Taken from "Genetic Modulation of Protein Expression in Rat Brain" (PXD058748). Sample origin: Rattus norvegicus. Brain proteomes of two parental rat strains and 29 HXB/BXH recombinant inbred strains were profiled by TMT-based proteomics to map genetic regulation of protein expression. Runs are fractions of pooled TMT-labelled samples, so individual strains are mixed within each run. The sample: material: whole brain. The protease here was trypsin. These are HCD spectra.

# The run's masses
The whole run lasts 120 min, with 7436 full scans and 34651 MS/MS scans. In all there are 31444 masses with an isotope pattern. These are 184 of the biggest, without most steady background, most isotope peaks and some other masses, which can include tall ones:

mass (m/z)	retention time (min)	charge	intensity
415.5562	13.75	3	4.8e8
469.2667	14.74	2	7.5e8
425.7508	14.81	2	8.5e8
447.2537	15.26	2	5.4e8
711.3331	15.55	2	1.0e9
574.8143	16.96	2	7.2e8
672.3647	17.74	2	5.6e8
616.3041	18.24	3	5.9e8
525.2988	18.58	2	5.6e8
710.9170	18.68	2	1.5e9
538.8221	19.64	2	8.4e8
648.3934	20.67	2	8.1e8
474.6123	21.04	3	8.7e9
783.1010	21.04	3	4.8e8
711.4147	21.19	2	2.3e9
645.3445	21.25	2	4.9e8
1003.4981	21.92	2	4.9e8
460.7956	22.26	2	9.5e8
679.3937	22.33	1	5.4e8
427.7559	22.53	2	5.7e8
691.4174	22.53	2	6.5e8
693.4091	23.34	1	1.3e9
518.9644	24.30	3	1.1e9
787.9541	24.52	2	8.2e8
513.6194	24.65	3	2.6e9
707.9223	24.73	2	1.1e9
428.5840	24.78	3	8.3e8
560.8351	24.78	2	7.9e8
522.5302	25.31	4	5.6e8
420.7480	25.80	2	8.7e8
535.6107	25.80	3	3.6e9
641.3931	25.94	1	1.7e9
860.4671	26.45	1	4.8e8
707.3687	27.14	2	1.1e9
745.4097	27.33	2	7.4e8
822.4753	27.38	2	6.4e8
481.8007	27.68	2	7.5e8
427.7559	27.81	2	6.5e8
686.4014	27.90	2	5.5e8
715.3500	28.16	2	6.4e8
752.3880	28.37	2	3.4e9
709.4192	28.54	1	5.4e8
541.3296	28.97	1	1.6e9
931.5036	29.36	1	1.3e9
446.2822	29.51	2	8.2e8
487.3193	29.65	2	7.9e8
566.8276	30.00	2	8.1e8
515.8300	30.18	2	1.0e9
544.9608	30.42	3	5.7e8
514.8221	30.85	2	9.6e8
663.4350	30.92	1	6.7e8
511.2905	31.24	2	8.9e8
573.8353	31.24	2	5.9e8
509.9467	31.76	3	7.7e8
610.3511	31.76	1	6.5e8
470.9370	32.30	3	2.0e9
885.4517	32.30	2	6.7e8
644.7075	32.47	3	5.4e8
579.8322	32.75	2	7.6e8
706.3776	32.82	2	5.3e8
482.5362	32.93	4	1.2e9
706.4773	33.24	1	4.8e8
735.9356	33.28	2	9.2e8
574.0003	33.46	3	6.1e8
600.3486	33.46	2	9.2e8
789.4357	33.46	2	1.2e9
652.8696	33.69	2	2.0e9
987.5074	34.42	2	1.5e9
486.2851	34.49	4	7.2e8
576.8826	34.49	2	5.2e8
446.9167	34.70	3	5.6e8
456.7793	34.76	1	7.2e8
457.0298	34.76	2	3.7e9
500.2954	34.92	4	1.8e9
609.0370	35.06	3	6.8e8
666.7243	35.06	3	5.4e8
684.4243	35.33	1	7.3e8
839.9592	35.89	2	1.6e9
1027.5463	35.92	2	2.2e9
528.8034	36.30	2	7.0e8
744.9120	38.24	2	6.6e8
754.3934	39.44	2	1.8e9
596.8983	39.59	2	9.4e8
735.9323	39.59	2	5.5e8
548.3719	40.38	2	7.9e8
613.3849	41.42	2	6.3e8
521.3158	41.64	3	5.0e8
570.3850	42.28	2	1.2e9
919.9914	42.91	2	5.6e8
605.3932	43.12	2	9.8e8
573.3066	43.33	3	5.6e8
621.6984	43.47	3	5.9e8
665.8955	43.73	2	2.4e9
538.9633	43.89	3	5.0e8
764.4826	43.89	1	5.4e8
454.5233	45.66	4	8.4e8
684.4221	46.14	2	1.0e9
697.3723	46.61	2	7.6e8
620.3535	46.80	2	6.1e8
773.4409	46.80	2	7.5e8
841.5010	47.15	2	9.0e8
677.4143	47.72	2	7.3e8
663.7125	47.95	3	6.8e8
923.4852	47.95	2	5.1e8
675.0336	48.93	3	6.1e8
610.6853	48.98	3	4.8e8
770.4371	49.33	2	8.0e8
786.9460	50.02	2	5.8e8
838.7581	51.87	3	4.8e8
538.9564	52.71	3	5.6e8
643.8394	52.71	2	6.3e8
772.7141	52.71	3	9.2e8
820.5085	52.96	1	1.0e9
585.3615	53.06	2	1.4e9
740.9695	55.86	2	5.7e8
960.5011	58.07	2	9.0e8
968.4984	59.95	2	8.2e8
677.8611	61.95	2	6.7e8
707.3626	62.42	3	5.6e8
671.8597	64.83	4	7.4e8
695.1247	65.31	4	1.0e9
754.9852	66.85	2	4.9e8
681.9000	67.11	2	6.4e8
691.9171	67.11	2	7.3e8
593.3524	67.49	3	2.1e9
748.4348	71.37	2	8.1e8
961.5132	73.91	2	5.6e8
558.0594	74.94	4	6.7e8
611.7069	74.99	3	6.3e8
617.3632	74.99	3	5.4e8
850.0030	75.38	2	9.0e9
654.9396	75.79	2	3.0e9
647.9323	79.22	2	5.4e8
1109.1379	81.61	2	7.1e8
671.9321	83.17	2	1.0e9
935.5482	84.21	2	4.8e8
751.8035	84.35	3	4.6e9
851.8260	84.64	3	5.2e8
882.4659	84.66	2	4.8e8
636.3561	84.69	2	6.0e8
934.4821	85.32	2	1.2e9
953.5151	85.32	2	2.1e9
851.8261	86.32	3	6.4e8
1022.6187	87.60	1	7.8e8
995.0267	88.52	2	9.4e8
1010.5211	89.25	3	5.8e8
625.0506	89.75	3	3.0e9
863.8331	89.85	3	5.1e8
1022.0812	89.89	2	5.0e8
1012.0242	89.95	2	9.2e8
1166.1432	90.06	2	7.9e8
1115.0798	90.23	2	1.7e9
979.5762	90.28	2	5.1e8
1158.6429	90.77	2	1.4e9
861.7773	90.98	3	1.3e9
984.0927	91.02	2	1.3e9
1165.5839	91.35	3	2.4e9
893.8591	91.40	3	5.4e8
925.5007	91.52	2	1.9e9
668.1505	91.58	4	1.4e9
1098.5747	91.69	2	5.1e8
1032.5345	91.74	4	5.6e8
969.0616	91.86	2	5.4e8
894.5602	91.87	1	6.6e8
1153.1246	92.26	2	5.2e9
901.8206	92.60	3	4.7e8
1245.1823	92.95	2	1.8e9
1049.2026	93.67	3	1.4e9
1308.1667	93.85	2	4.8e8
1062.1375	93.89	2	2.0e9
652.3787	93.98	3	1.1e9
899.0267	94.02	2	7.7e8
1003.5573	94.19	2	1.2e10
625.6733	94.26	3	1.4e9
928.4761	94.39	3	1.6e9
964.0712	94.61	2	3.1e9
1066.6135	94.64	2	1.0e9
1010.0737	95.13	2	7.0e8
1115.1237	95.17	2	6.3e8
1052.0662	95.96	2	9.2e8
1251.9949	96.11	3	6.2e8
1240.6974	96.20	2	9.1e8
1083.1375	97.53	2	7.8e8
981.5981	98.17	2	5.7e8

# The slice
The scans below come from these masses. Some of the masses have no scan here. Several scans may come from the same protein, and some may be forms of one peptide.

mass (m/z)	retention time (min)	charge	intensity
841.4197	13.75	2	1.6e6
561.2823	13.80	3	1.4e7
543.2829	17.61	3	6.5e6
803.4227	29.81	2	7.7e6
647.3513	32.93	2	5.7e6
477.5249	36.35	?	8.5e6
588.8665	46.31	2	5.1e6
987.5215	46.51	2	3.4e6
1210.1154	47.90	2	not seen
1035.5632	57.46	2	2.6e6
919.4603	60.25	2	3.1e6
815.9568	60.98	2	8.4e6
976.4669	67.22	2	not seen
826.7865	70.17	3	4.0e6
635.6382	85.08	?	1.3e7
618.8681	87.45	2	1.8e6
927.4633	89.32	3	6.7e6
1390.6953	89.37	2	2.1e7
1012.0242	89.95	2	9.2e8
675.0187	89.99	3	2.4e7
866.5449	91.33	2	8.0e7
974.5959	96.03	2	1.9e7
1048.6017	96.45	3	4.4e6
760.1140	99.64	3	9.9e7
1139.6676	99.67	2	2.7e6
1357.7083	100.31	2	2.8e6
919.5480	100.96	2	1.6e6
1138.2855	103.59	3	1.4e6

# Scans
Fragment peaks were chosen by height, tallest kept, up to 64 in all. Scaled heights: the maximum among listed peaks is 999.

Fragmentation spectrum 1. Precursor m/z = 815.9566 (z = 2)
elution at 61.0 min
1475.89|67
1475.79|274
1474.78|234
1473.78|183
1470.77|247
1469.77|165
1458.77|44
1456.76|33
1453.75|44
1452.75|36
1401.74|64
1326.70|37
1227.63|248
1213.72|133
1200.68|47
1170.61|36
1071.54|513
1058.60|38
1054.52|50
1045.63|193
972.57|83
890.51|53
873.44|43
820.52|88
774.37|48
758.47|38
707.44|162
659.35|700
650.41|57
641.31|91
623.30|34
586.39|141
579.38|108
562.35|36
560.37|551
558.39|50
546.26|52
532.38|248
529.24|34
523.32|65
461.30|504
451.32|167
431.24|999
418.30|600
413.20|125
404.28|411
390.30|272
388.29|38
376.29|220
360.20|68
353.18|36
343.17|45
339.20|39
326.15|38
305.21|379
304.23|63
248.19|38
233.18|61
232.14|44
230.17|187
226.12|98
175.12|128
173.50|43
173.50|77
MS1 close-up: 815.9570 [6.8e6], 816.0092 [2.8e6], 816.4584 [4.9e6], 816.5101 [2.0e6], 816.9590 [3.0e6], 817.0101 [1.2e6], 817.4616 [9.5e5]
Likeliest peptide: [TMTpro]-VGVPTVDLDAQGR, 99%
Interpreted peaks: y1 at 175.12; y2 at 232.14; whole tag at 305.21; y3-NH3 at 343.17; y3 at 360.20; a1 at 376.29; b1 at 404.28; PTVD internal at 413.20; y4 at 431.24; b2 at 461.30; y5-NH3 at 529.24; a3 at 532.38; y5 at 546.26; b3 at 560.37; PTVDLD internal at 641.31; y6 at 659.35; b5 at 758.47; y7 at 774.37; y8 at 873.44; b7 at 972.57; y10-NH3 at 1054.52; y10 at 1071.54; y11 at 1170.61; b9 at 1200.68; y12 at 1227.63

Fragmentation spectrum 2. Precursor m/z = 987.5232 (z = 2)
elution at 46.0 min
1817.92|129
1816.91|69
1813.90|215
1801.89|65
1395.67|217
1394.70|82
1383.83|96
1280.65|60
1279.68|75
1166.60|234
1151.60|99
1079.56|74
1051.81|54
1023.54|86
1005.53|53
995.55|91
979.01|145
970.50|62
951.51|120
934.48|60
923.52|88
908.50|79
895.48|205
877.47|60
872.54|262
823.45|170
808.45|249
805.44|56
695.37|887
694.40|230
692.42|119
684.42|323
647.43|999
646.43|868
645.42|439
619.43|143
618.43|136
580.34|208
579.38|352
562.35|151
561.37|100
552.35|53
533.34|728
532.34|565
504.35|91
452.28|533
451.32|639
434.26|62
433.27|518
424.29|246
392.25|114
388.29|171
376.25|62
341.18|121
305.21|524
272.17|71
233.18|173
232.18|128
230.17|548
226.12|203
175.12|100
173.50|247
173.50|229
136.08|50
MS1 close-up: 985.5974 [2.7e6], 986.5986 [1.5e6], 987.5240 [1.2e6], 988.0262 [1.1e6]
Likeliest peptide: [TMTpro]-FQDISQQEDQK[TMTpro], 99%
Interpreted peaks: whole tag at 305.21; a1 at 424.29; y1 at 451.32; b1 at 452.28; a2 at 552.35; y2-H2O at 561.37; y2-NH3 at 562.35; y2 at 579.38; b2 at 580.34; y3 at 694.40; b3 at 695.37; y4-H2O at 805.44; b4 at 808.45; y4 at 823.45; b5-H2O at 877.47; b5 at 895.48; y5-NH3 at 934.48; y5 at 951.51; p-NH3 2+ at 979.01; a6 at 995.55; b6-H2O at 1005.53; b6 at 1023.54; y6 at 1079.56; b7 at 1151.60; y7 at 1166.60; y8 at 1279.68; b8 at 1280.65; y9 at 1394.70; b9 at 1395.67

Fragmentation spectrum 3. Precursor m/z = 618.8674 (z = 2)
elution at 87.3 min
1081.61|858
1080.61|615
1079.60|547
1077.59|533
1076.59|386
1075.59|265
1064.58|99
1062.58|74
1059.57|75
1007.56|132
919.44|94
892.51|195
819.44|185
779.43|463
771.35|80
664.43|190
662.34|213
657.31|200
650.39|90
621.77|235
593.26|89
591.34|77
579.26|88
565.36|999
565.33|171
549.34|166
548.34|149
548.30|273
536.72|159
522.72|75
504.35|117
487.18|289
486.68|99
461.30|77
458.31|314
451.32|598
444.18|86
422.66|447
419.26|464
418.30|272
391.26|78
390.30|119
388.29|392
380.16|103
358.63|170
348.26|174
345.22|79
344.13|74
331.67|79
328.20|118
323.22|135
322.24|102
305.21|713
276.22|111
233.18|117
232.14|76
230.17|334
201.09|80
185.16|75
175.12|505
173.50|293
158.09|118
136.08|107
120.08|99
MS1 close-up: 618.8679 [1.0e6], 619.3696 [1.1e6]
Likeliest peptide: [TMTpro]-LMTEILGR, 99%
Interpreted peaks: y1-NH3 at 158.09; y1 at 175.12; y2 at 232.14; whole tag at 305.21; y3-NH3 at 328.20; y3 at 345.22; a1 at 390.30; b1 at 418.30; y4 at 458.31; b2 at 549.34; b3 at 650.39; b4 at 779.43; y7 at 819.44; b5 at 892.51

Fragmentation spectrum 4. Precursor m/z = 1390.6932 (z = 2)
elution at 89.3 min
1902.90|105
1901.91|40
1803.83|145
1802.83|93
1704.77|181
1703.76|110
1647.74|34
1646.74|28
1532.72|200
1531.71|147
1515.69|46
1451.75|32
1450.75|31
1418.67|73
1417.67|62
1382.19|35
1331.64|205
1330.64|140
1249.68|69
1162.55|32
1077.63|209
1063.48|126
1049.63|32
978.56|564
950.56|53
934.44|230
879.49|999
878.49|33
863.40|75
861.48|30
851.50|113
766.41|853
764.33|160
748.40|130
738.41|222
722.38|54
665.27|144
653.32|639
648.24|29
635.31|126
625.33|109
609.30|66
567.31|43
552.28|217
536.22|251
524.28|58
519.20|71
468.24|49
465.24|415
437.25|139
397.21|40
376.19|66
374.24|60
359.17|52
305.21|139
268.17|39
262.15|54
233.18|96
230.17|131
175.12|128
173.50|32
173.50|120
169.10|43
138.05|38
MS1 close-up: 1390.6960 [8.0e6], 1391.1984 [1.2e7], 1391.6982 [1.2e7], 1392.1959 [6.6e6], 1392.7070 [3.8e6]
Likeliest peptide: [TMTpro]-C[Carbamidomethyl]STLLVVGDNSPAVEAVVEC[Carbamidomethyl]NSR, 99%
Interpreted peaks: PA internal at 169.10; y1 at 175.12; y2 at 262.15; PAV internal at 268.17; whole tag at 305.21; y3-NH3 at 359.17; y3 at 376.19; PAVE internal at 397.21; a1 at 437.25; b1 at 465.24; PAVEA internal at 468.24; y4-NH3 at 519.20; a2 at 524.28; y4 at 536.22; b2 at 552.28; PAVEAV internal at 567.31; a3 at 625.33; b3-H2O at 635.31; y5-NH3 at 648.24; b3 at 653.32; y5 at 665.27; a4 at 738.41; b4-H2O at 748.40; y6 at 764.33; b4 at 766.41; a5 at 851.50; b5-H2O at 861.48; y7 at 863.40; b5 at 879.49; y8 at 934.44; a6 at 950.56; b6 at 978.56; a7 at 1049.63; y9 at 1063.48; b7 at 1077.63; y10 at 1162.55; b9 at 1249.68; y12 at 1330.64; y12 M+1 at 1331.64; p-NH3 2+ at 1382.19; y13 at 1417.67; y13 M+1 at 1418.67; b11 at 1450.75; b11 M+1 at 1451.75; y14 at 1531.71; y14 M+1 at 1532.72; y15 at 1646.74; y15 M+1 at 1647.74; y16 at 1703.76; y16 M+1 at 1704.77; y17 at 1802.83; y17 M+1 at 1803.83; y18 at 1901.91

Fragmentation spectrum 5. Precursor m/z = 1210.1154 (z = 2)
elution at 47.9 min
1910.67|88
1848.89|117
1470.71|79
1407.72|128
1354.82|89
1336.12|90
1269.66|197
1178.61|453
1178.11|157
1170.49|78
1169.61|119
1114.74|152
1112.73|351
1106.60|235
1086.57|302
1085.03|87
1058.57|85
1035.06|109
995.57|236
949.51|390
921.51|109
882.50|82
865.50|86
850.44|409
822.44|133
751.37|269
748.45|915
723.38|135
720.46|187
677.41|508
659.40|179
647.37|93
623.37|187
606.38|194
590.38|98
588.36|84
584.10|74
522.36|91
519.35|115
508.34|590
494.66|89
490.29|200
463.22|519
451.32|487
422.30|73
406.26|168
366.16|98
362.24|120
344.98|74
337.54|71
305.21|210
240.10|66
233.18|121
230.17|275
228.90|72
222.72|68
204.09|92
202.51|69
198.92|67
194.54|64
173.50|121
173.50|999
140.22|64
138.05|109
Likeliest peptide: [TMTpro]-GQTC[Carbamidomethyl]VVHYTGM[Oxidation]LEDGK[TMTpro], 99%
Interpreted peaks: whole tag at 305.21; b1 at 362.24; y1 at 451.32; b2 at 490.29; y2 at 508.34; y3 at 623.37; a4 at 723.38; b4 at 751.37; a5 at 822.44; b5 at 850.44; y5 at 865.50; a6 at 921.51; b6 at 949.51; a7 at 1058.57; b7 at 1086.57; y8-CH4SO at 1106.60; p-CH4SO 2+ at 1178.11; y9-CH4SO at 1269.66; y10 at 1470.71

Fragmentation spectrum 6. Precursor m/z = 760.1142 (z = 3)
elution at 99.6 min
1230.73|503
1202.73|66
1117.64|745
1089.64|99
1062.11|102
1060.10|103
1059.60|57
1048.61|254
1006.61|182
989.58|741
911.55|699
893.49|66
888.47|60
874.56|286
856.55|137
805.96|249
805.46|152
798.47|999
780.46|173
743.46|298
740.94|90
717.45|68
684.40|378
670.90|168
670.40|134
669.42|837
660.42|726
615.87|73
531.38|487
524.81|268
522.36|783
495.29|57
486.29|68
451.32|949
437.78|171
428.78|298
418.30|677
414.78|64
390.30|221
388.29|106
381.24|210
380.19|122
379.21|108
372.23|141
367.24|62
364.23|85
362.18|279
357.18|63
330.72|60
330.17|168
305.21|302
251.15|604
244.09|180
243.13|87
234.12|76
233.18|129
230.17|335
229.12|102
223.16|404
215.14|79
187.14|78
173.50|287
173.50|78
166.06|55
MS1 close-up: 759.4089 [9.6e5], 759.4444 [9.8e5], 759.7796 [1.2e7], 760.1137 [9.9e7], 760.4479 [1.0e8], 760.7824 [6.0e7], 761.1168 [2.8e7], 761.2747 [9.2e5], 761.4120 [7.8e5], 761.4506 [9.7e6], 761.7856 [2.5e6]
Likeliest peptide: [TMTpro]-LLETIDQLHLEFAK[TMTpro], 99%
Interpreted peaks: TI-CO internal at 187.14; TI internal at 215.14; LH-CO internal at 223.16; ID internal at 229.12; LE internal at 243.13; DQ internal at 244.09; LH internal at 251.15; whole tag at 305.21; TID internal at 330.17; IDQ internal at 357.18; HLE-H2O internal at 362.18; LHL internal at 364.23; QLH internal at 379.21; HLE internal at 380.19; a1 at 390.30; b1 at 418.30; y1 at 451.32; y2 at 522.36; y6 2+ at 524.81; b2 at 531.38; b3 at 660.42; y3 at 669.42; b9 2+ at 684.40; b10 2+ at 740.94; b4-H2O at 743.46; y4-H2O at 780.46; y4 at 798.47; b11 2+ at 805.46; b11 2+ M+1 at 805.96; b5-H2O at 856.55; b5 at 874.56; y5 at 911.55; b6 at 989.58; y6 at 1048.61; a7 at 1089.64; b7 at 1117.64; a8 at 1202.73; b8 at 1230.73

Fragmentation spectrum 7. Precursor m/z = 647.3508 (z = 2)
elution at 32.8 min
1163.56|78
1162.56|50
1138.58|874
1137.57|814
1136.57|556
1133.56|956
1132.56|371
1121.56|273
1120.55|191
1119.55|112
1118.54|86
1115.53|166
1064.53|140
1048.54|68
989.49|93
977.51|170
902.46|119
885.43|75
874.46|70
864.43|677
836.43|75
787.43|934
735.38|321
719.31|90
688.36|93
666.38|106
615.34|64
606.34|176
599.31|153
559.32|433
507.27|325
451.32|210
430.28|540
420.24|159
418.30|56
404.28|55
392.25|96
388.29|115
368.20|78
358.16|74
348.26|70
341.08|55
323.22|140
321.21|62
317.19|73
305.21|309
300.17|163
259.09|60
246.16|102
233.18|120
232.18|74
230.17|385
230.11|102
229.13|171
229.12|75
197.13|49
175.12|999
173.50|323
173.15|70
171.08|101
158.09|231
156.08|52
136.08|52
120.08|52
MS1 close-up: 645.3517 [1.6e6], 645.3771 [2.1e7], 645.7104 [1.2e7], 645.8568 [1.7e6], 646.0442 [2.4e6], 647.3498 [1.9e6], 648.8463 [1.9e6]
Likeliest peptide: [TMTpro]-SDVEELAAR, 99%
Interpreted peaks: y1-NH3 at 158.09; y1 at 175.12; VE internal at 229.12; y2-NH3 at 229.13; y2 at 246.16; EE internal at 259.09; y3-NH3 at 300.17; whole tag at 305.21; y3 at 317.19; VEE internal at 358.16; b1 at 392.25; y4 at 430.28; b2 at 507.27; y5 at 559.32; b3 at 606.34; y6 at 688.36; b4 at 735.38; y7 at 787.43; a5 at 836.43; b5 at 864.43; y8-NH3 at 885.43; y8 at 902.46; b6 at 977.51; b7 at 1048.54

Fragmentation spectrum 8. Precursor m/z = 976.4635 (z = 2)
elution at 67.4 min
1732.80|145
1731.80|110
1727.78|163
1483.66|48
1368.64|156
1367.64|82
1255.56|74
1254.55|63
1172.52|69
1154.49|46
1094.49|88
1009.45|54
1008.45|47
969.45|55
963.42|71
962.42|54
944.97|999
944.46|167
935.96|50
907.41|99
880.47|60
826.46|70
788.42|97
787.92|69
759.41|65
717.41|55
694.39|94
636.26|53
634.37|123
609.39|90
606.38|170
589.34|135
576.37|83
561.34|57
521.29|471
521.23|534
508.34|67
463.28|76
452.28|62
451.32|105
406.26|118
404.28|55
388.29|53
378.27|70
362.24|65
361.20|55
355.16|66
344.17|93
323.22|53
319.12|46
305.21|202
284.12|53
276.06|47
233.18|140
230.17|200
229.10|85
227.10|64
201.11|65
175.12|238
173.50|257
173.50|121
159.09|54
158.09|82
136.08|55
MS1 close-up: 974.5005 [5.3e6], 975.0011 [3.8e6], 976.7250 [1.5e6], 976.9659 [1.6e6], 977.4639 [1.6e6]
Likeliest peptide: [TMTpro]-TDIM[Oxidation]YTGTLDC[Carbamidomethyl]WR, 99%
Interpreted peaks: Y immonium at 136.08; y1-NH3 at 158.09; W immonium at 159.09; y1 at 175.12; whole tag at 305.21; y2-NH3 at 344.17; y2 at 361.20; a1 at 378.27; b1 at 406.26; y3 at 521.23; b2 at 521.29; a3 at 606.38; b3 at 634.37; y4 at 636.26; b4-CH4SO at 717.41; b5-CH4SO at 880.47; y7 at 907.41; b5 at 944.46; y8 at 1008.45; y8 M+1 at 1009.45; y9-NH3 at 1154.49; y10-CH4SO at 1254.55; y10-CH4SO M+1 at 1255.56; y11-CH4SO at 1367.64

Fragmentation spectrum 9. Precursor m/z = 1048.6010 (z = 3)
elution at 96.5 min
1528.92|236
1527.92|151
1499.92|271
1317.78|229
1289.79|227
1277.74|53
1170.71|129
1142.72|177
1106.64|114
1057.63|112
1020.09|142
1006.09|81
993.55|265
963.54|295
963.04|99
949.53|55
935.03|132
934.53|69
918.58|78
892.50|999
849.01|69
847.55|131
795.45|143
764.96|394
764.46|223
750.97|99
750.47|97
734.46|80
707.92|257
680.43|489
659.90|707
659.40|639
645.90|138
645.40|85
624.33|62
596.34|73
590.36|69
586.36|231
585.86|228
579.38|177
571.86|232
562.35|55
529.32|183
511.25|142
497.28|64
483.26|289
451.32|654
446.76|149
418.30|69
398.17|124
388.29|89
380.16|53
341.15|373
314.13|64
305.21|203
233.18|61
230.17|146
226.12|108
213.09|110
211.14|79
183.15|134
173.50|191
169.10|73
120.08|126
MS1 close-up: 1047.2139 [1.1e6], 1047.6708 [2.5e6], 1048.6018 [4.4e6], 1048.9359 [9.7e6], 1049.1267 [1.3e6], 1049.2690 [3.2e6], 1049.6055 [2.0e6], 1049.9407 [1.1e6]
Likeliest peptide: [TMTpro]-ERPISLGIFPLPAGDGLLTPDTQK[TMTpro], 99%
Interpreted peaks: F immonium at 120.08; PA internal at 169.10; PI-CO internal at 183.15; PI internal at 211.14; PD internal at 213.09; PAG internal at 226.12; whole tag at 305.21; TPD internal at 314.13; PAGD internal at 341.15; PAGDG internal at 398.17; y5 2+ at 446.76; y1 at 451.32; y6 2+ at 497.28; PAGDGL internal at 511.25; b7 2+ at 529.32; y2-NH3 at 562.35; y2 at 579.38; b8 2+ at 585.86; b8 2+ M+1 at 586.36; b2 at 590.36; b9 2+ at 659.40; b9 2+ M+1 at 659.90; y3 at 680.43; b10 2+ at 707.92; b11 2+ at 764.46; b11 2+ M+1 at 764.96; y4 at 795.45; y5 at 892.50; b15 2+ at 934.53; b15 2+ M+1 at 935.03; b16 2+ at 963.04; y6 at 993.55; b7 at 1057.63; y7 at 1106.64; a8 at 1142.72; b8 at 1170.71; a9 at 1289.79; b9 at 1317.78; a11 at 1499.92; b11 at 1527.92; b11 M+1 at 1528.92

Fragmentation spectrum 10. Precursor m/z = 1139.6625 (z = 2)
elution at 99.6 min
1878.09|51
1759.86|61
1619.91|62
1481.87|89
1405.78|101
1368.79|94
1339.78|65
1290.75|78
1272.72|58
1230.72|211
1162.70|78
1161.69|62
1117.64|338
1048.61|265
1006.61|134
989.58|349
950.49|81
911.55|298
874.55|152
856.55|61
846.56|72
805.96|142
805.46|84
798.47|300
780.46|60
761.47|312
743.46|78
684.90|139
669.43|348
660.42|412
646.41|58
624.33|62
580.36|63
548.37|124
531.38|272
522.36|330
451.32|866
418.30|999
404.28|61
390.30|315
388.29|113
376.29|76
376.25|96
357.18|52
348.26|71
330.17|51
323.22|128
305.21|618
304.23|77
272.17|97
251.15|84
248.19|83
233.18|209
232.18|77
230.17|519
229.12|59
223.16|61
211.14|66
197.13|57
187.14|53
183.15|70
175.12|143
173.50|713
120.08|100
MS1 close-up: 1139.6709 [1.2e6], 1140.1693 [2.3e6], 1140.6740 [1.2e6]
Same neutral mass as scan 6, in a different charge state and at about the same time. Shared peaks include that scan's b8, b11 2+, y1, y2, y3, y4, y5 and y6.
Likeliest peptide: [TMTpro]-LLETIDQLHLEFAK[TMTpro], 99%
Interpreted peaks: F immonium at 120.08; LH-CO internal at 223.16; ID internal at 229.12; LH internal at 251.15; whole tag at 305.21; TID internal at 330.17; IDQ internal at 357.18; a1 at 390.30; b1 at 418.30; y1 at 451.32; y2 at 522.36; b2 at 531.38; b3 at 660.42; y3 at 669.43; b4-H2O at 743.46; b4 at 761.47; y4-H2O at 780.46; y4 at 798.47; b11 2+ at 805.46; b11 2+ M+1 at 805.96; a5 at 846.56; b5-H2O at 856.55; b5 at 874.55; y5 at 911.55; b6 at 989.58; y6 at 1048.61; b7 at 1117.64; y7 at 1161.69; y7 M+1 at 1162.70; b8 at 1230.72; y8-NH3 at 1272.72

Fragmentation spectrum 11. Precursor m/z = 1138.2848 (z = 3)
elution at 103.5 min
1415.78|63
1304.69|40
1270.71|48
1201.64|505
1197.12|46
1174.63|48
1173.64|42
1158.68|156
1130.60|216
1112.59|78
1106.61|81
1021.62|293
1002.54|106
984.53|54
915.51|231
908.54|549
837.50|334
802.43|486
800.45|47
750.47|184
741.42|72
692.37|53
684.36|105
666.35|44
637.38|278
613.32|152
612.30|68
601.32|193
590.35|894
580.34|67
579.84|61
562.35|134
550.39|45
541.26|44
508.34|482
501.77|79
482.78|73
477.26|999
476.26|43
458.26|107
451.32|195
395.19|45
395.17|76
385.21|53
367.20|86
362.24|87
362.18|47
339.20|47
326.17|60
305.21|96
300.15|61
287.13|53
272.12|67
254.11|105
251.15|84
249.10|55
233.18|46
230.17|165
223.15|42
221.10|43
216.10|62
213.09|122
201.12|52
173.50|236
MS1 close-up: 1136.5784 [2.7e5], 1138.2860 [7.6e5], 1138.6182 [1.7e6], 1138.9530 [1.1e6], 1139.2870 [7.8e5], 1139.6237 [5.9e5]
Likeliest peptide: [TMTpro]-GDIPDLSQAPSSLLDALEQHLASLEGK[TMTpro], 99%
Interpreted peaks: LS internal at 201.12; PD internal at 213.09; SQ internal at 216.10; HL-CO internal at 223.15; HL internal at 251.15; PSS-H2O internal at 254.11; PSS internal at 272.12; SQA internal at 287.13; LDA internal at 300.15; whole tag at 305.21; DIP internal at 326.17; b1 at 362.24; PSSL internal at 385.21; EQH internal at 395.17; y1 at 451.32; b2 at 477.26; y2 at 508.34; PDLSQ internal at 541.26; a3 at 562.35; y8 2+ at 579.84; y8 2+ M+1 at 580.34; b3 at 590.35; PDLSQA internal at 612.30; PSSLLD internal at 613.32; y3 at 637.38; y4 at 750.47; y12 2+ at 800.45; b5 at 802.43; y5 at 837.50; y6 at 908.54; b6 at 915.51; b7-H2O at 984.53; b7 at 1002.54; y7 at 1021.62; y18 2+ at 1106.61; b8-H2O at 1112.59; b8 at 1130.60; y8 at 1158.68; a9 at 1173.64; b9 at 1201.64; y10 at 1415.78

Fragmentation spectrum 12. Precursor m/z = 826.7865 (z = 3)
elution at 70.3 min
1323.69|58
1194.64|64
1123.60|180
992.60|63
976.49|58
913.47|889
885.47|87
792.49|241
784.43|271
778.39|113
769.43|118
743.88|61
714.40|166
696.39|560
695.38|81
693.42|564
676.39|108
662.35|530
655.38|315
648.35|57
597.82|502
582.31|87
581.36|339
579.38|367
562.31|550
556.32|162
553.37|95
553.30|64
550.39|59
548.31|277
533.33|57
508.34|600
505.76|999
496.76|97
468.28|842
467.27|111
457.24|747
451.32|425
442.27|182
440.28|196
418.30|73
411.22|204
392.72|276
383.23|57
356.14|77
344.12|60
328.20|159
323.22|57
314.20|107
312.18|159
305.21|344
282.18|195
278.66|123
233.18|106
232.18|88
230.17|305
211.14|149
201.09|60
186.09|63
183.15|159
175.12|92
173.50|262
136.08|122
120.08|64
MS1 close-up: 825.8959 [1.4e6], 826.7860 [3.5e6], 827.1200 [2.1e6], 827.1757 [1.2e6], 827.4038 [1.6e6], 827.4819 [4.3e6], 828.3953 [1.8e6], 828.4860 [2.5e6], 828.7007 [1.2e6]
Likeliest peptide: [TMTpro]-HNVEEPLAEYSLVNAGK[TMTpro], 99%
Interpreted peaks: Y immonium at 136.08; PL-CO internal at 183.15; NA internal at 186.09; AE internal at 201.09; PL internal at 211.14; b2 2+ at 278.66; PLA internal at 282.18; whole tag at 305.21; b3 2+ at 328.20; EEP internal at 356.14; b4 2+ at 392.72; EPLA internal at 411.22; b1 at 442.27; y1 at 451.32; b5 2+ at 457.24; b6-H2O 2+ at 496.76; b6 2+ at 505.76; y2 at 508.34; b7-H2O 2+ at 553.30; b2 at 556.32; b7 2+ at 562.31; y3 at 579.38; b8 2+ at 597.82; b3 at 655.38; b9 2+ at 662.35; y4-NH3 at 676.39; y4 at 693.42; b10 2+ at 743.88; b11-H2O 2+ at 778.39; b4 at 784.43; y5 at 792.49; a5 at 885.47; b5 at 913.47; y7 at 992.60; b7 at 1123.60; b8 at 1194.64; b9 at 1323.69

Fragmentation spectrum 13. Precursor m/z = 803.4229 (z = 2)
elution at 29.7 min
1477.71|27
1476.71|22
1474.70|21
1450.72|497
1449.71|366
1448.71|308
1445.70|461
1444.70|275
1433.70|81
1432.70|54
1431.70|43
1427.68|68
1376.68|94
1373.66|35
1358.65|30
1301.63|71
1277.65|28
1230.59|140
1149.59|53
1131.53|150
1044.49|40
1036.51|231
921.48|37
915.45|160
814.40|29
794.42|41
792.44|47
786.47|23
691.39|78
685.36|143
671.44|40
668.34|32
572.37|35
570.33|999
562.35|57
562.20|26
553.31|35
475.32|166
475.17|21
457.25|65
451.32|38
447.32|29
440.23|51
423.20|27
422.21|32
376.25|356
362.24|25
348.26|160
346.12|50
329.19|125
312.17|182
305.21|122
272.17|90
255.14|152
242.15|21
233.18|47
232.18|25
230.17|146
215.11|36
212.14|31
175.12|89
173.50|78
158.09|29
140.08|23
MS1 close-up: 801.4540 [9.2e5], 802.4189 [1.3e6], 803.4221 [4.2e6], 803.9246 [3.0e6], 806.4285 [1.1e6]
Likeliest peptide: [TMTpro]-AVSETEDLQGPR, 99%
Interpreted peaks: y1-NH3 at 158.09; y1 at 175.12; LQ internal at 242.15; y2-NH3 at 255.14; y2 at 272.17; whole tag at 305.21; y3-NH3 at 312.17; y3 at 329.19; TED internal at 346.12; a1 at 348.26; b1 at 376.25; y4-NH3 at 440.23; a2 at 447.32; y4 at 457.25; ETED internal at 475.17; b2 at 475.32; y5-NH3 at 553.31; b3 at 562.35; y5 at 570.33; y6-NH3 at 668.34; y6 at 685.36; b4 at 691.39; b5 at 792.44; p-H2O 2+ at 794.42; y7 at 814.40; y8 at 915.45; b6 at 921.48; b7 at 1036.51; y9 at 1044.49; y10 at 1131.53; b8 at 1149.59; y11 at 1230.59; b9 at 1277.65

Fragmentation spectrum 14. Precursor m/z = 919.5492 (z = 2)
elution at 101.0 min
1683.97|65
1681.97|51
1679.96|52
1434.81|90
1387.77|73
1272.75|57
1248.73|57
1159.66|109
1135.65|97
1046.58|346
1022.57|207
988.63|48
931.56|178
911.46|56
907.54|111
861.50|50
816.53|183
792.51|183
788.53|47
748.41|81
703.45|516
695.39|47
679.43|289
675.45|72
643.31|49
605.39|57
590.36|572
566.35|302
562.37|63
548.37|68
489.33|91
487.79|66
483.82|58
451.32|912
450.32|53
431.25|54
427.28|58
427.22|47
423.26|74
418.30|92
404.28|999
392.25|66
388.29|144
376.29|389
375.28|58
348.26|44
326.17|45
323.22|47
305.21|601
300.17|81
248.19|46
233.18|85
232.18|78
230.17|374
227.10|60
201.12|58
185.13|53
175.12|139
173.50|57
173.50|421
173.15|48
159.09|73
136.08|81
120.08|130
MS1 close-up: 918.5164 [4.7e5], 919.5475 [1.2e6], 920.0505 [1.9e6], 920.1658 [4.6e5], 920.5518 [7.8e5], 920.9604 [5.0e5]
Likeliest peptide: [TMTpro]-VWLIDDILDK[TMTpro], 99%
Interpreted peaks: W immonium at 159.09; WL internal at 300.17; whole tag at 305.21; a1 at 376.29; b1 at 404.28; y1 at 451.32; a2 at 562.37; y2 at 566.35; b2 at 590.36; a3 at 675.45; y3 at 679.43; b3 at 703.45; a4 at 788.53; y4 at 792.51; b4 at 816.53; y5 at 907.54; b5 at 931.56; y6 at 1022.57; b6 at 1046.58; y7 at 1135.65; b7 at 1159.66; y8 at 1248.73; b8 at 1272.75; b9 at 1387.77; y9 at 1434.81

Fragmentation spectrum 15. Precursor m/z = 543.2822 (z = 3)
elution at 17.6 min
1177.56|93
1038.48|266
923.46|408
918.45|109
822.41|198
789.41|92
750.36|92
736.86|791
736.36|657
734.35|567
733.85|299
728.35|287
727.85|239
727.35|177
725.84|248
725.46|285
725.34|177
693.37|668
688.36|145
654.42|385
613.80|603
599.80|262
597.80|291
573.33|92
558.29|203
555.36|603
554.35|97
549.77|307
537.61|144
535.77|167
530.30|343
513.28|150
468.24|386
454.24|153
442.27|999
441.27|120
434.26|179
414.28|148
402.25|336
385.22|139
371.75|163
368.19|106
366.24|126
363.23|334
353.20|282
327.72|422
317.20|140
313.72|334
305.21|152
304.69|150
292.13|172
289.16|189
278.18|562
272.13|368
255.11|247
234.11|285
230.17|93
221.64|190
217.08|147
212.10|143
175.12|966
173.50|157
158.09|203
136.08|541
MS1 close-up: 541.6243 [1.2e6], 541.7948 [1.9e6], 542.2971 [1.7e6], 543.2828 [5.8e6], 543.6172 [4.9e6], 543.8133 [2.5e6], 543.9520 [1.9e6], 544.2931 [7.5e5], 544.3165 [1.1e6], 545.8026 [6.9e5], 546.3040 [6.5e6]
Likeliest peptide: [TMTpro]-ERDTEYQLNR, 99%
Interpreted peaks: Y immonium at 136.08; y1-NH3 at 158.09; y1 at 175.12; DT internal at 217.08; y2-NH3 at 272.13; y2 at 289.16; YQ internal at 292.13; whole tag at 305.21; b3 2+ at 353.20; y3-NH3 at 385.22; y3 at 402.25; b1 at 434.26; b5 2+ at 468.24; y4-NH3 at 513.28; y4 at 530.30; p-NH3 3+ at 537.61; b6 2+ at 549.77; b2-NH3 at 573.33; y9 2+ at 597.80; b7 2+ at 613.80; b3-NH3 at 688.36; y5 at 693.37; b4-NH3 at 789.41; y6 at 822.41; b5-NH3 at 918.45; y7 at 923.46; y8 at 1038.48; y9-NH3 at 1177.56

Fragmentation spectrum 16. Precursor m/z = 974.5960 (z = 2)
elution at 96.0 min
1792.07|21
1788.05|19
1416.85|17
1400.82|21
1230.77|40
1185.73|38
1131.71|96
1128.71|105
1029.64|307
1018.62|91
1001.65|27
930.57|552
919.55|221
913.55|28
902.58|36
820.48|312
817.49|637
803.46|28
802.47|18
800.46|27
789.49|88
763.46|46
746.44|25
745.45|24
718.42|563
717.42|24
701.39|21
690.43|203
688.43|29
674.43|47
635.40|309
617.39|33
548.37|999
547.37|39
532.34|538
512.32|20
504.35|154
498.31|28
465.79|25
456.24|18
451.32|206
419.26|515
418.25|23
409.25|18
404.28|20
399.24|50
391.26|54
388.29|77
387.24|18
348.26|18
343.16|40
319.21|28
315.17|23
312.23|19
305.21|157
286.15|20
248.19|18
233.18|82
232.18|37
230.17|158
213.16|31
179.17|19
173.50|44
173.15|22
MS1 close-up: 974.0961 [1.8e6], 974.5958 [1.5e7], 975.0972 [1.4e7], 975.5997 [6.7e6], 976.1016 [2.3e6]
Likeliest peptide: [TMTpro]-NLWVLVVGQSPK[TMTpro], 99%
Interpreted peaks: VL internal at 213.16; WV internal at 286.15; whole tag at 305.21; VLV internal at 312.23; a1 at 391.26; LWV internal at 399.24; b1 at 419.26; y1 at 451.32; WVLV internal at 498.31; a2 at 504.35; LWVL internal at 512.32; b2 at 532.34; y2 at 548.37; y3-H2O at 617.39; y3 at 635.40; a3 at 690.43; b3-NH3 at 701.39; b3 at 718.42; y4-H2O at 745.45; y4-NH3 at 746.44; y4 at 763.46; a4 at 789.49; b4-NH3 at 800.46; y5-H2O at 802.47; y5-NH3 at 803.46; b4 at 817.49; y5 at 820.48; a5 at 902.58; b5-NH3 at 913.55; y6 at 919.55; b5 at 930.57; a6 at 1001.65; y7 at 1018.62; b6 at 1029.64; b7 at 1128.71; y8 at 1131.71; b8 at 1185.73; y9 at 1230.77; b10 at 1400.82; y10 at 1416.85

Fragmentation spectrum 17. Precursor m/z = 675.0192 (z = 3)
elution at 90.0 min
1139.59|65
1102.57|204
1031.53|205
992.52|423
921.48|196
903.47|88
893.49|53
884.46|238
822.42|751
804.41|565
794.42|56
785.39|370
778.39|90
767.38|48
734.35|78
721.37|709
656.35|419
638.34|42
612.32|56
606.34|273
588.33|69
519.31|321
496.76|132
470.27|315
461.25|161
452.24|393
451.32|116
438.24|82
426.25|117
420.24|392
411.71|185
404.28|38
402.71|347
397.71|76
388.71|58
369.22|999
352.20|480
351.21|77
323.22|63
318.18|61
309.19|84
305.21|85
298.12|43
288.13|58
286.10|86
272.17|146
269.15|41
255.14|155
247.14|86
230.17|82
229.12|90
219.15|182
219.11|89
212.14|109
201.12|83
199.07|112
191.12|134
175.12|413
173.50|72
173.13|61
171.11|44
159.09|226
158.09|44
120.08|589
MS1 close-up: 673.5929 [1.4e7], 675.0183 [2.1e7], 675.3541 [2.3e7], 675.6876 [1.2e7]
Likeliest peptide: [TMTpro]-DVSDTVAFVEWTPPR, 99%
Interpreted peaks: F immonium at 120.08; y1-NH3 at 158.09; W immonium at 159.09; VA internal at 171.11; TV-CO internal at 173.13; y1 at 175.12; AF-CO internal at 191.12; TV internal at 201.12; AF internal at 219.11; FV-CO internal at 219.15; VE internal at 229.12; FV internal at 247.14; y2-NH3 at 255.14; y2 at 272.17; WT internal at 288.13; whole tag at 305.21; VAF internal at 318.18; y3-H2O at 351.21; y3-NH3 at 352.20; y3 at 369.22; b1 at 420.24; y4 at 470.27; b2 at 519.31; b3-H2O at 588.33; b3 at 606.34; y5-H2O at 638.34; y5 at 656.35; b4 at 721.37; y6-H2O at 767.38; y6 at 785.39; a5 at 794.42; b5-H2O at 804.41; b5 at 822.42; y7 at 884.46; a6 at 893.49; b6-H2O at 903.47; b6 at 921.48; b7 at 992.52; y8 at 1031.53; y9 at 1102.57; b8 at 1139.59

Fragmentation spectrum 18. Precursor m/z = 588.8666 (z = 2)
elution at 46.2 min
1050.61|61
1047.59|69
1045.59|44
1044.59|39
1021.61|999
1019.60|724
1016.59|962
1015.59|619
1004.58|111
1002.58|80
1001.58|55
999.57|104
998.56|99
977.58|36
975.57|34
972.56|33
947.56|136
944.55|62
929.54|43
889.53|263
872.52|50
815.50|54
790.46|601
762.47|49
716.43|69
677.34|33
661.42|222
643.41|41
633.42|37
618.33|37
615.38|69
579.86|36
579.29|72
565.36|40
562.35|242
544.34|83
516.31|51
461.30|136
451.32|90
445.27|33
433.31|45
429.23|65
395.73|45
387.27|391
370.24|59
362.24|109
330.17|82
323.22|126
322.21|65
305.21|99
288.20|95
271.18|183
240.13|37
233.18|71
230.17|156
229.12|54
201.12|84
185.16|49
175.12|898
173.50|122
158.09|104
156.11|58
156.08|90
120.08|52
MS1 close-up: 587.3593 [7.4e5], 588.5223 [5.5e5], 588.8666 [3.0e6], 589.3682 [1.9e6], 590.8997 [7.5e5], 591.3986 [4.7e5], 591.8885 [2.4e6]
Likeliest peptide: [TMTpro]-GVTVEVIR, 99%
Interpreted peaks: y1-NH3 at 158.09; y1 at 175.12; y2-NH3 at 271.18; y2 at 288.20; whole tag at 305.21; TVE internal at 330.17; b1 at 362.24; y3-NH3 at 370.24; y3 at 387.27; VTVE internal at 429.23; a2 at 433.31; b2 at 461.30; y4 at 516.31; b3-H2O at 544.34; b3 at 562.35; p-H2O 2+ at 579.86; y5 at 615.38; a4 at 633.42; b4-H2O at 643.41; b4 at 661.42; y6 at 716.43; a5 at 762.47; b5 at 790.46; y7 at 815.50; b6 at 889.53

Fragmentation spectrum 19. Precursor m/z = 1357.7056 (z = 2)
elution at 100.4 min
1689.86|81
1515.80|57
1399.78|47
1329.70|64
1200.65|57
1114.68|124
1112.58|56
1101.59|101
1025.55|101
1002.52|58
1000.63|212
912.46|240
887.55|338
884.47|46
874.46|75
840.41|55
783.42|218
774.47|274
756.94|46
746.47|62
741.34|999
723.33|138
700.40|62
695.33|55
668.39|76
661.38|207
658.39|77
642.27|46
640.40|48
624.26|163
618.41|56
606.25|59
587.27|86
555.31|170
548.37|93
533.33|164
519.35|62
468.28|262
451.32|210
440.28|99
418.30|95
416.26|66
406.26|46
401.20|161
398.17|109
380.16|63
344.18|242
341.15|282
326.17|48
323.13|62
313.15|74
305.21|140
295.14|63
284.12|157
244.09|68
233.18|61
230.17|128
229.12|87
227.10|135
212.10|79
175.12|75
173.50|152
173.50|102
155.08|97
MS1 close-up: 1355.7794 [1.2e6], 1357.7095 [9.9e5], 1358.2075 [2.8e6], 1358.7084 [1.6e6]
Likeliest peptide: [TMTpro]-YSIDEISSSVEVVQSEIEQLR, 99%
Interpreted peaks: y1 at 175.12; whole tag at 305.21; y3 at 416.26; a1 at 440.28; b1 at 468.28; b2 at 555.31; a3 at 640.40; y5 at 658.39; b3 at 668.39; b4 at 783.42; y7 at 874.46; a5 at 884.47; b5 at 912.46; y8 at 1002.52; b6 at 1025.55; y9 at 1101.59; b7 at 1112.58; y10 at 1200.65; y11 at 1329.70; y13 at 1515.80; y15 at 1689.86

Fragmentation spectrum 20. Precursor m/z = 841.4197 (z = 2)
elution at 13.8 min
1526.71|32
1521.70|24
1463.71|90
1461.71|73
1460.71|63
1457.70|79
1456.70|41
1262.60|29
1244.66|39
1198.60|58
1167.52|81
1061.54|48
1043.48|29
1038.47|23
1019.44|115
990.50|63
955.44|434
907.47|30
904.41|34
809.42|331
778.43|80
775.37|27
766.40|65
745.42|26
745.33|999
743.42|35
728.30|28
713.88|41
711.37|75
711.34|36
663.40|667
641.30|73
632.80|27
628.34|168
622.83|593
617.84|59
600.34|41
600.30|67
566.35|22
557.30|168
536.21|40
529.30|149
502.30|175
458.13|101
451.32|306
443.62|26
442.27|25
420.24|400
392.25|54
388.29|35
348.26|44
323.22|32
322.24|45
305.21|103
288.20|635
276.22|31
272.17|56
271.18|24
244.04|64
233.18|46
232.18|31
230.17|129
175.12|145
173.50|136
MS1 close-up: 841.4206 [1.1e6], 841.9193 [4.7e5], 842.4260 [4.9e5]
Likeliest peptide: [TMTpro]-DHAM[Oxidation]EDPDK[TMTpro], 99%
Interpreted peaks: whole tag at 305.21; a1 at 392.25; b1 at 420.24; y1 at 451.32; a2 at 529.30; b2 at 557.30; y2 at 566.35; a3 at 600.34; b3 at 628.34; y3 at 663.40; b4-CH4SO at 711.37; b4 at 775.37; y4 at 778.43; p-CH4SO 2+ at 809.42; b5 at 904.41; y5 at 907.47; b6-CH4SO at 955.44; y6-CH4SO at 990.50; b6 at 1019.44; y7-CH4SO at 1061.54; b8-CH4SO at 1167.52; y8-CH4SO at 1198.60; y8 at 1262.60

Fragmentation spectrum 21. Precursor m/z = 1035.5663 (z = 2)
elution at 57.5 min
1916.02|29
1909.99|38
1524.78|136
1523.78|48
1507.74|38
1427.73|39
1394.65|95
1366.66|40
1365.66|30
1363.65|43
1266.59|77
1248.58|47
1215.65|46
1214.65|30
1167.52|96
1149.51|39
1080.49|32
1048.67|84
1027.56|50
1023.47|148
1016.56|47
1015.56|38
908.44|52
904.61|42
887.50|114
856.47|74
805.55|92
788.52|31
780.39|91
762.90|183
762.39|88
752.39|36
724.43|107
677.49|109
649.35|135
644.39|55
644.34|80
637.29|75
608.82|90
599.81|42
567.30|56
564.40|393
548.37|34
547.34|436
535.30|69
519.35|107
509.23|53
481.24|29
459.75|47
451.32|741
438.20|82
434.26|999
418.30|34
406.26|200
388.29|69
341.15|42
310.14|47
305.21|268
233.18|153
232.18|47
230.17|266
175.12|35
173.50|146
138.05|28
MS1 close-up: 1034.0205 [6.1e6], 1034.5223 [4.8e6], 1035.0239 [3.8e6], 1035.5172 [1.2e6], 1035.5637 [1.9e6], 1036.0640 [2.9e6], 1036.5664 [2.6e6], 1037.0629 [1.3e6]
Likeliest peptide: [TMTpro]-ELPPDQAQYC[Carbamidomethyl]IK[TMTpro], 99%
Interpreted peaks: whole tag at 305.21; PPD internal at 310.14; PDQ internal at 341.15; a1 at 406.26; b1 at 434.26; PPDQ internal at 438.20; y1 at 451.32; PPDQA internal at 509.23; a2 at 519.35; b2 at 547.34; y2 at 564.40; PPDQAQ internal at 637.29; b3 at 644.39; y3 at 724.43; y10 2+ at 762.39; b5 at 856.47; y4 at 887.50; y5 at 1015.56; y5 M+1 at 1016.56; y7 at 1214.65; y10 at 1523.78

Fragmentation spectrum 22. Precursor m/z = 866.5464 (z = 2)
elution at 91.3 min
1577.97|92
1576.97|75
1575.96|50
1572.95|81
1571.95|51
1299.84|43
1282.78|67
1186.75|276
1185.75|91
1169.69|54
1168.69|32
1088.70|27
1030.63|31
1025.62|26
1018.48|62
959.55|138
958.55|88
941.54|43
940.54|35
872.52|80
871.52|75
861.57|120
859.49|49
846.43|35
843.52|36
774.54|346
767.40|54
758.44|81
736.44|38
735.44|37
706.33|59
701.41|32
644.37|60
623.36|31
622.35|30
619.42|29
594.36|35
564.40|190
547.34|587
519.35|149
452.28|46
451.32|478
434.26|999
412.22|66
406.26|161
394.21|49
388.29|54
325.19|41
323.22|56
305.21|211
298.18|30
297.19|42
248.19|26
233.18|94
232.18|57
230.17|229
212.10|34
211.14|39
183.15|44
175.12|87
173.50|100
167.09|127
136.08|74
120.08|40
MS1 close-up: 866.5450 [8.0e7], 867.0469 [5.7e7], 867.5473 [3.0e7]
Likeliest peptide: [TMTpro]-ELPGGLSPLLK[TMTpro], 99%
Interpreted peaks: LP-CO internal at 183.15; LP internal at 211.14; PGG internal at 212.10; LSP internal at 298.18; whole tag at 305.21; LPGG internal at 325.19; a1 at 406.26; PGGLS internal at 412.22; b1 at 434.26; y1 at 451.32; a2 at 519.35; b2 at 547.34; y2 at 564.40; b4 at 701.41; b5 at 758.44; y4 at 774.54; a6 at 843.52; y5 at 861.57; b6 at 871.52; b6 M+1 at 872.52; b7-H2O at 940.54; b7 at 958.55; y8 at 1088.70; b9 at 1168.69; y9 at 1185.75

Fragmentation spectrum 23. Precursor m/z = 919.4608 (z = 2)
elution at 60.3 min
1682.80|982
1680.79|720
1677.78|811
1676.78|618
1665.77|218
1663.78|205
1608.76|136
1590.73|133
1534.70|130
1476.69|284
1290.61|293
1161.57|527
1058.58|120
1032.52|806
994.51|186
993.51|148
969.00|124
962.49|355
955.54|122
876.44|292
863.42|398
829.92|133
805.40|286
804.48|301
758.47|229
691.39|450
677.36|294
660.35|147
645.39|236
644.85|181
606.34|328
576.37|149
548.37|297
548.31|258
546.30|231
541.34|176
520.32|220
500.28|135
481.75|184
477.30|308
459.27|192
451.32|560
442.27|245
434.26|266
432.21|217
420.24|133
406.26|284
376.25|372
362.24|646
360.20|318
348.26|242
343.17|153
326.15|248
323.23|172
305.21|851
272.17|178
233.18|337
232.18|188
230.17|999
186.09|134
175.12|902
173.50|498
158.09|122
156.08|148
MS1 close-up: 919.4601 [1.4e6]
Likeliest peptide: [TMTpro]-GWEEGVAQMSVGQR, 99%
Interpreted peaks: y1-NH3 at 158.09; y1 at 175.12; whole tag at 305.21; y3-NH3 at 343.17; y3 at 360.20; b1 at 362.24; y4 at 459.27; a2 at 520.32; y5 at 546.30; b2 at 548.31; b3 at 677.36; y7 at 805.40; b5 at 863.42; y8 at 876.44; b6 at 962.49; y10 at 1032.52; y12 at 1290.61; y13 at 1476.69

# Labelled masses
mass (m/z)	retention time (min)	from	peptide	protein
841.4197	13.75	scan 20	[TMTpro]-DHAM[Oxidation]EDPDK[TMTpro]	Ube2o
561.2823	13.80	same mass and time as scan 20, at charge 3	[TMTpro]-DHAM[Oxidation]EDPDK[TMTpro]	Ube2o
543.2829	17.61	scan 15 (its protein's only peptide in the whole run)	[TMTpro]-ERDTEYQLNR	Tbck (rests on one peptide)
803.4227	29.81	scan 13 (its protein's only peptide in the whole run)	[TMTpro]-AVSETEDLQGPR	Zfand6 (rests on one peptide)
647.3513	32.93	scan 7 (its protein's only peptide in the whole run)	[TMTpro]-SDVEELAAR	Radil (rests on one peptide)
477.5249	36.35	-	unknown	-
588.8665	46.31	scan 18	[TMTpro]-GVTVEVIR	Sh3pxd2a
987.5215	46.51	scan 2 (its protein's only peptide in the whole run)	[TMTpro]-FQDISQQEDQK[TMTpro]	Phactr4 (rests on one peptide)
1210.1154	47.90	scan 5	[TMTpro]-GQTC[Carbamidomethyl]VVHYTGM[Oxidation]LEDGK[TMTpro]	Fkbp1a
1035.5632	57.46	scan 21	[TMTpro]-ELPPDQAQYC[Carbamidomethyl]IK[TMTpro]	Actn2
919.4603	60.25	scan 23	[TMTpro]-GWEEGVAQMSVGQR	Fkbp1a
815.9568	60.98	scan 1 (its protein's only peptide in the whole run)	[TMTpro]-VGVPTVDLDAQGR	Aqr (rests on one peptide)
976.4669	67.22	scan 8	[TMTpro]-TDIM[Oxidation]YTGTLDC[Carbamidomethyl]WR	Slc25a5
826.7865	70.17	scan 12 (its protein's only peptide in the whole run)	[TMTpro]-HNVEEPLAEYSLVNAGK[TMTpro]	Acvr1c (rests on one peptide)
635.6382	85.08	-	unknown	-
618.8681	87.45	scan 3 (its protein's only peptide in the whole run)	[TMTpro]-LMTEILGR	Nudt21 (rests on one peptide)
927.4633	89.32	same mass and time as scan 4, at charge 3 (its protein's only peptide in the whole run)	[TMTpro]-C[Carbamidomethyl]STLLVVGDNSPAVEAVVEC[Carbamidomethyl]NSR	Ndrg3 (rests on one peptide)
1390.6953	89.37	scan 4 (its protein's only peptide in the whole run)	[TMTpro]-C[Carbamidomethyl]STLLVVGDNSPAVEAVVEC[Carbamidomethyl]NSR	Ndrg3 (rests on one peptide)
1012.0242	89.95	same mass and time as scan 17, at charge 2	[TMTpro]-DVSDTVAFVEWTPPR	Tnr
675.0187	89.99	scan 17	[TMTpro]-DVSDTVAFVEWTPPR	Tnr
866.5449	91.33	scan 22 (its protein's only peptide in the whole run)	[TMTpro]-ELPGGLSPLLK[TMTpro]	Cdc42ep2 (rests on one peptide)
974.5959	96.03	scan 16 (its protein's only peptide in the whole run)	[TMTpro]-NLWVLVVGQSPK[TMTpro]	Cpm (rests on one peptide)
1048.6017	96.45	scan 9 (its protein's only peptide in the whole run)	[TMTpro]-ERPISLGIFPLPAGDGLLTPDTQK[TMTpro]	Spag9 (rests on one peptide)
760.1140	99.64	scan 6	[TMTpro]-LLETIDQLHLEFAK[TMTpro]	Actn2
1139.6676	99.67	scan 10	[TMTpro]-LLETIDQLHLEFAK[TMTpro]	Actn2
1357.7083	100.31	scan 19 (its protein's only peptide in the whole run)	[TMTpro]-YSIDEISSSVEVVQSEIEQLR	Unc13c (rests on one peptide)
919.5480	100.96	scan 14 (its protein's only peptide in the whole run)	[TMTpro]-VWLIDDILDK[TMTpro]	Pus1 (rests on one peptide)
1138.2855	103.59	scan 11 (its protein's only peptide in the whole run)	[TMTpro]-GDIPDLSQAPSSLLDALEQHLASLEGK[TMTpro]	Picalm (rests on one peptide)

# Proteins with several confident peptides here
- Scans 5 and 23: 2 peptides of Peptidyl-prolyl cis-trans isomerase FKBP1A (Fkbp1a, Q62658). These scans cover residues 20-35 and 59-72 of its 108 residues.
- Scans 6, 10 and 21: 2 peptides of Actinin alpha 2 (Actn2, A0A8I6ARF4). These scans cover residues 584-597 and 927-938 of its 968 residues.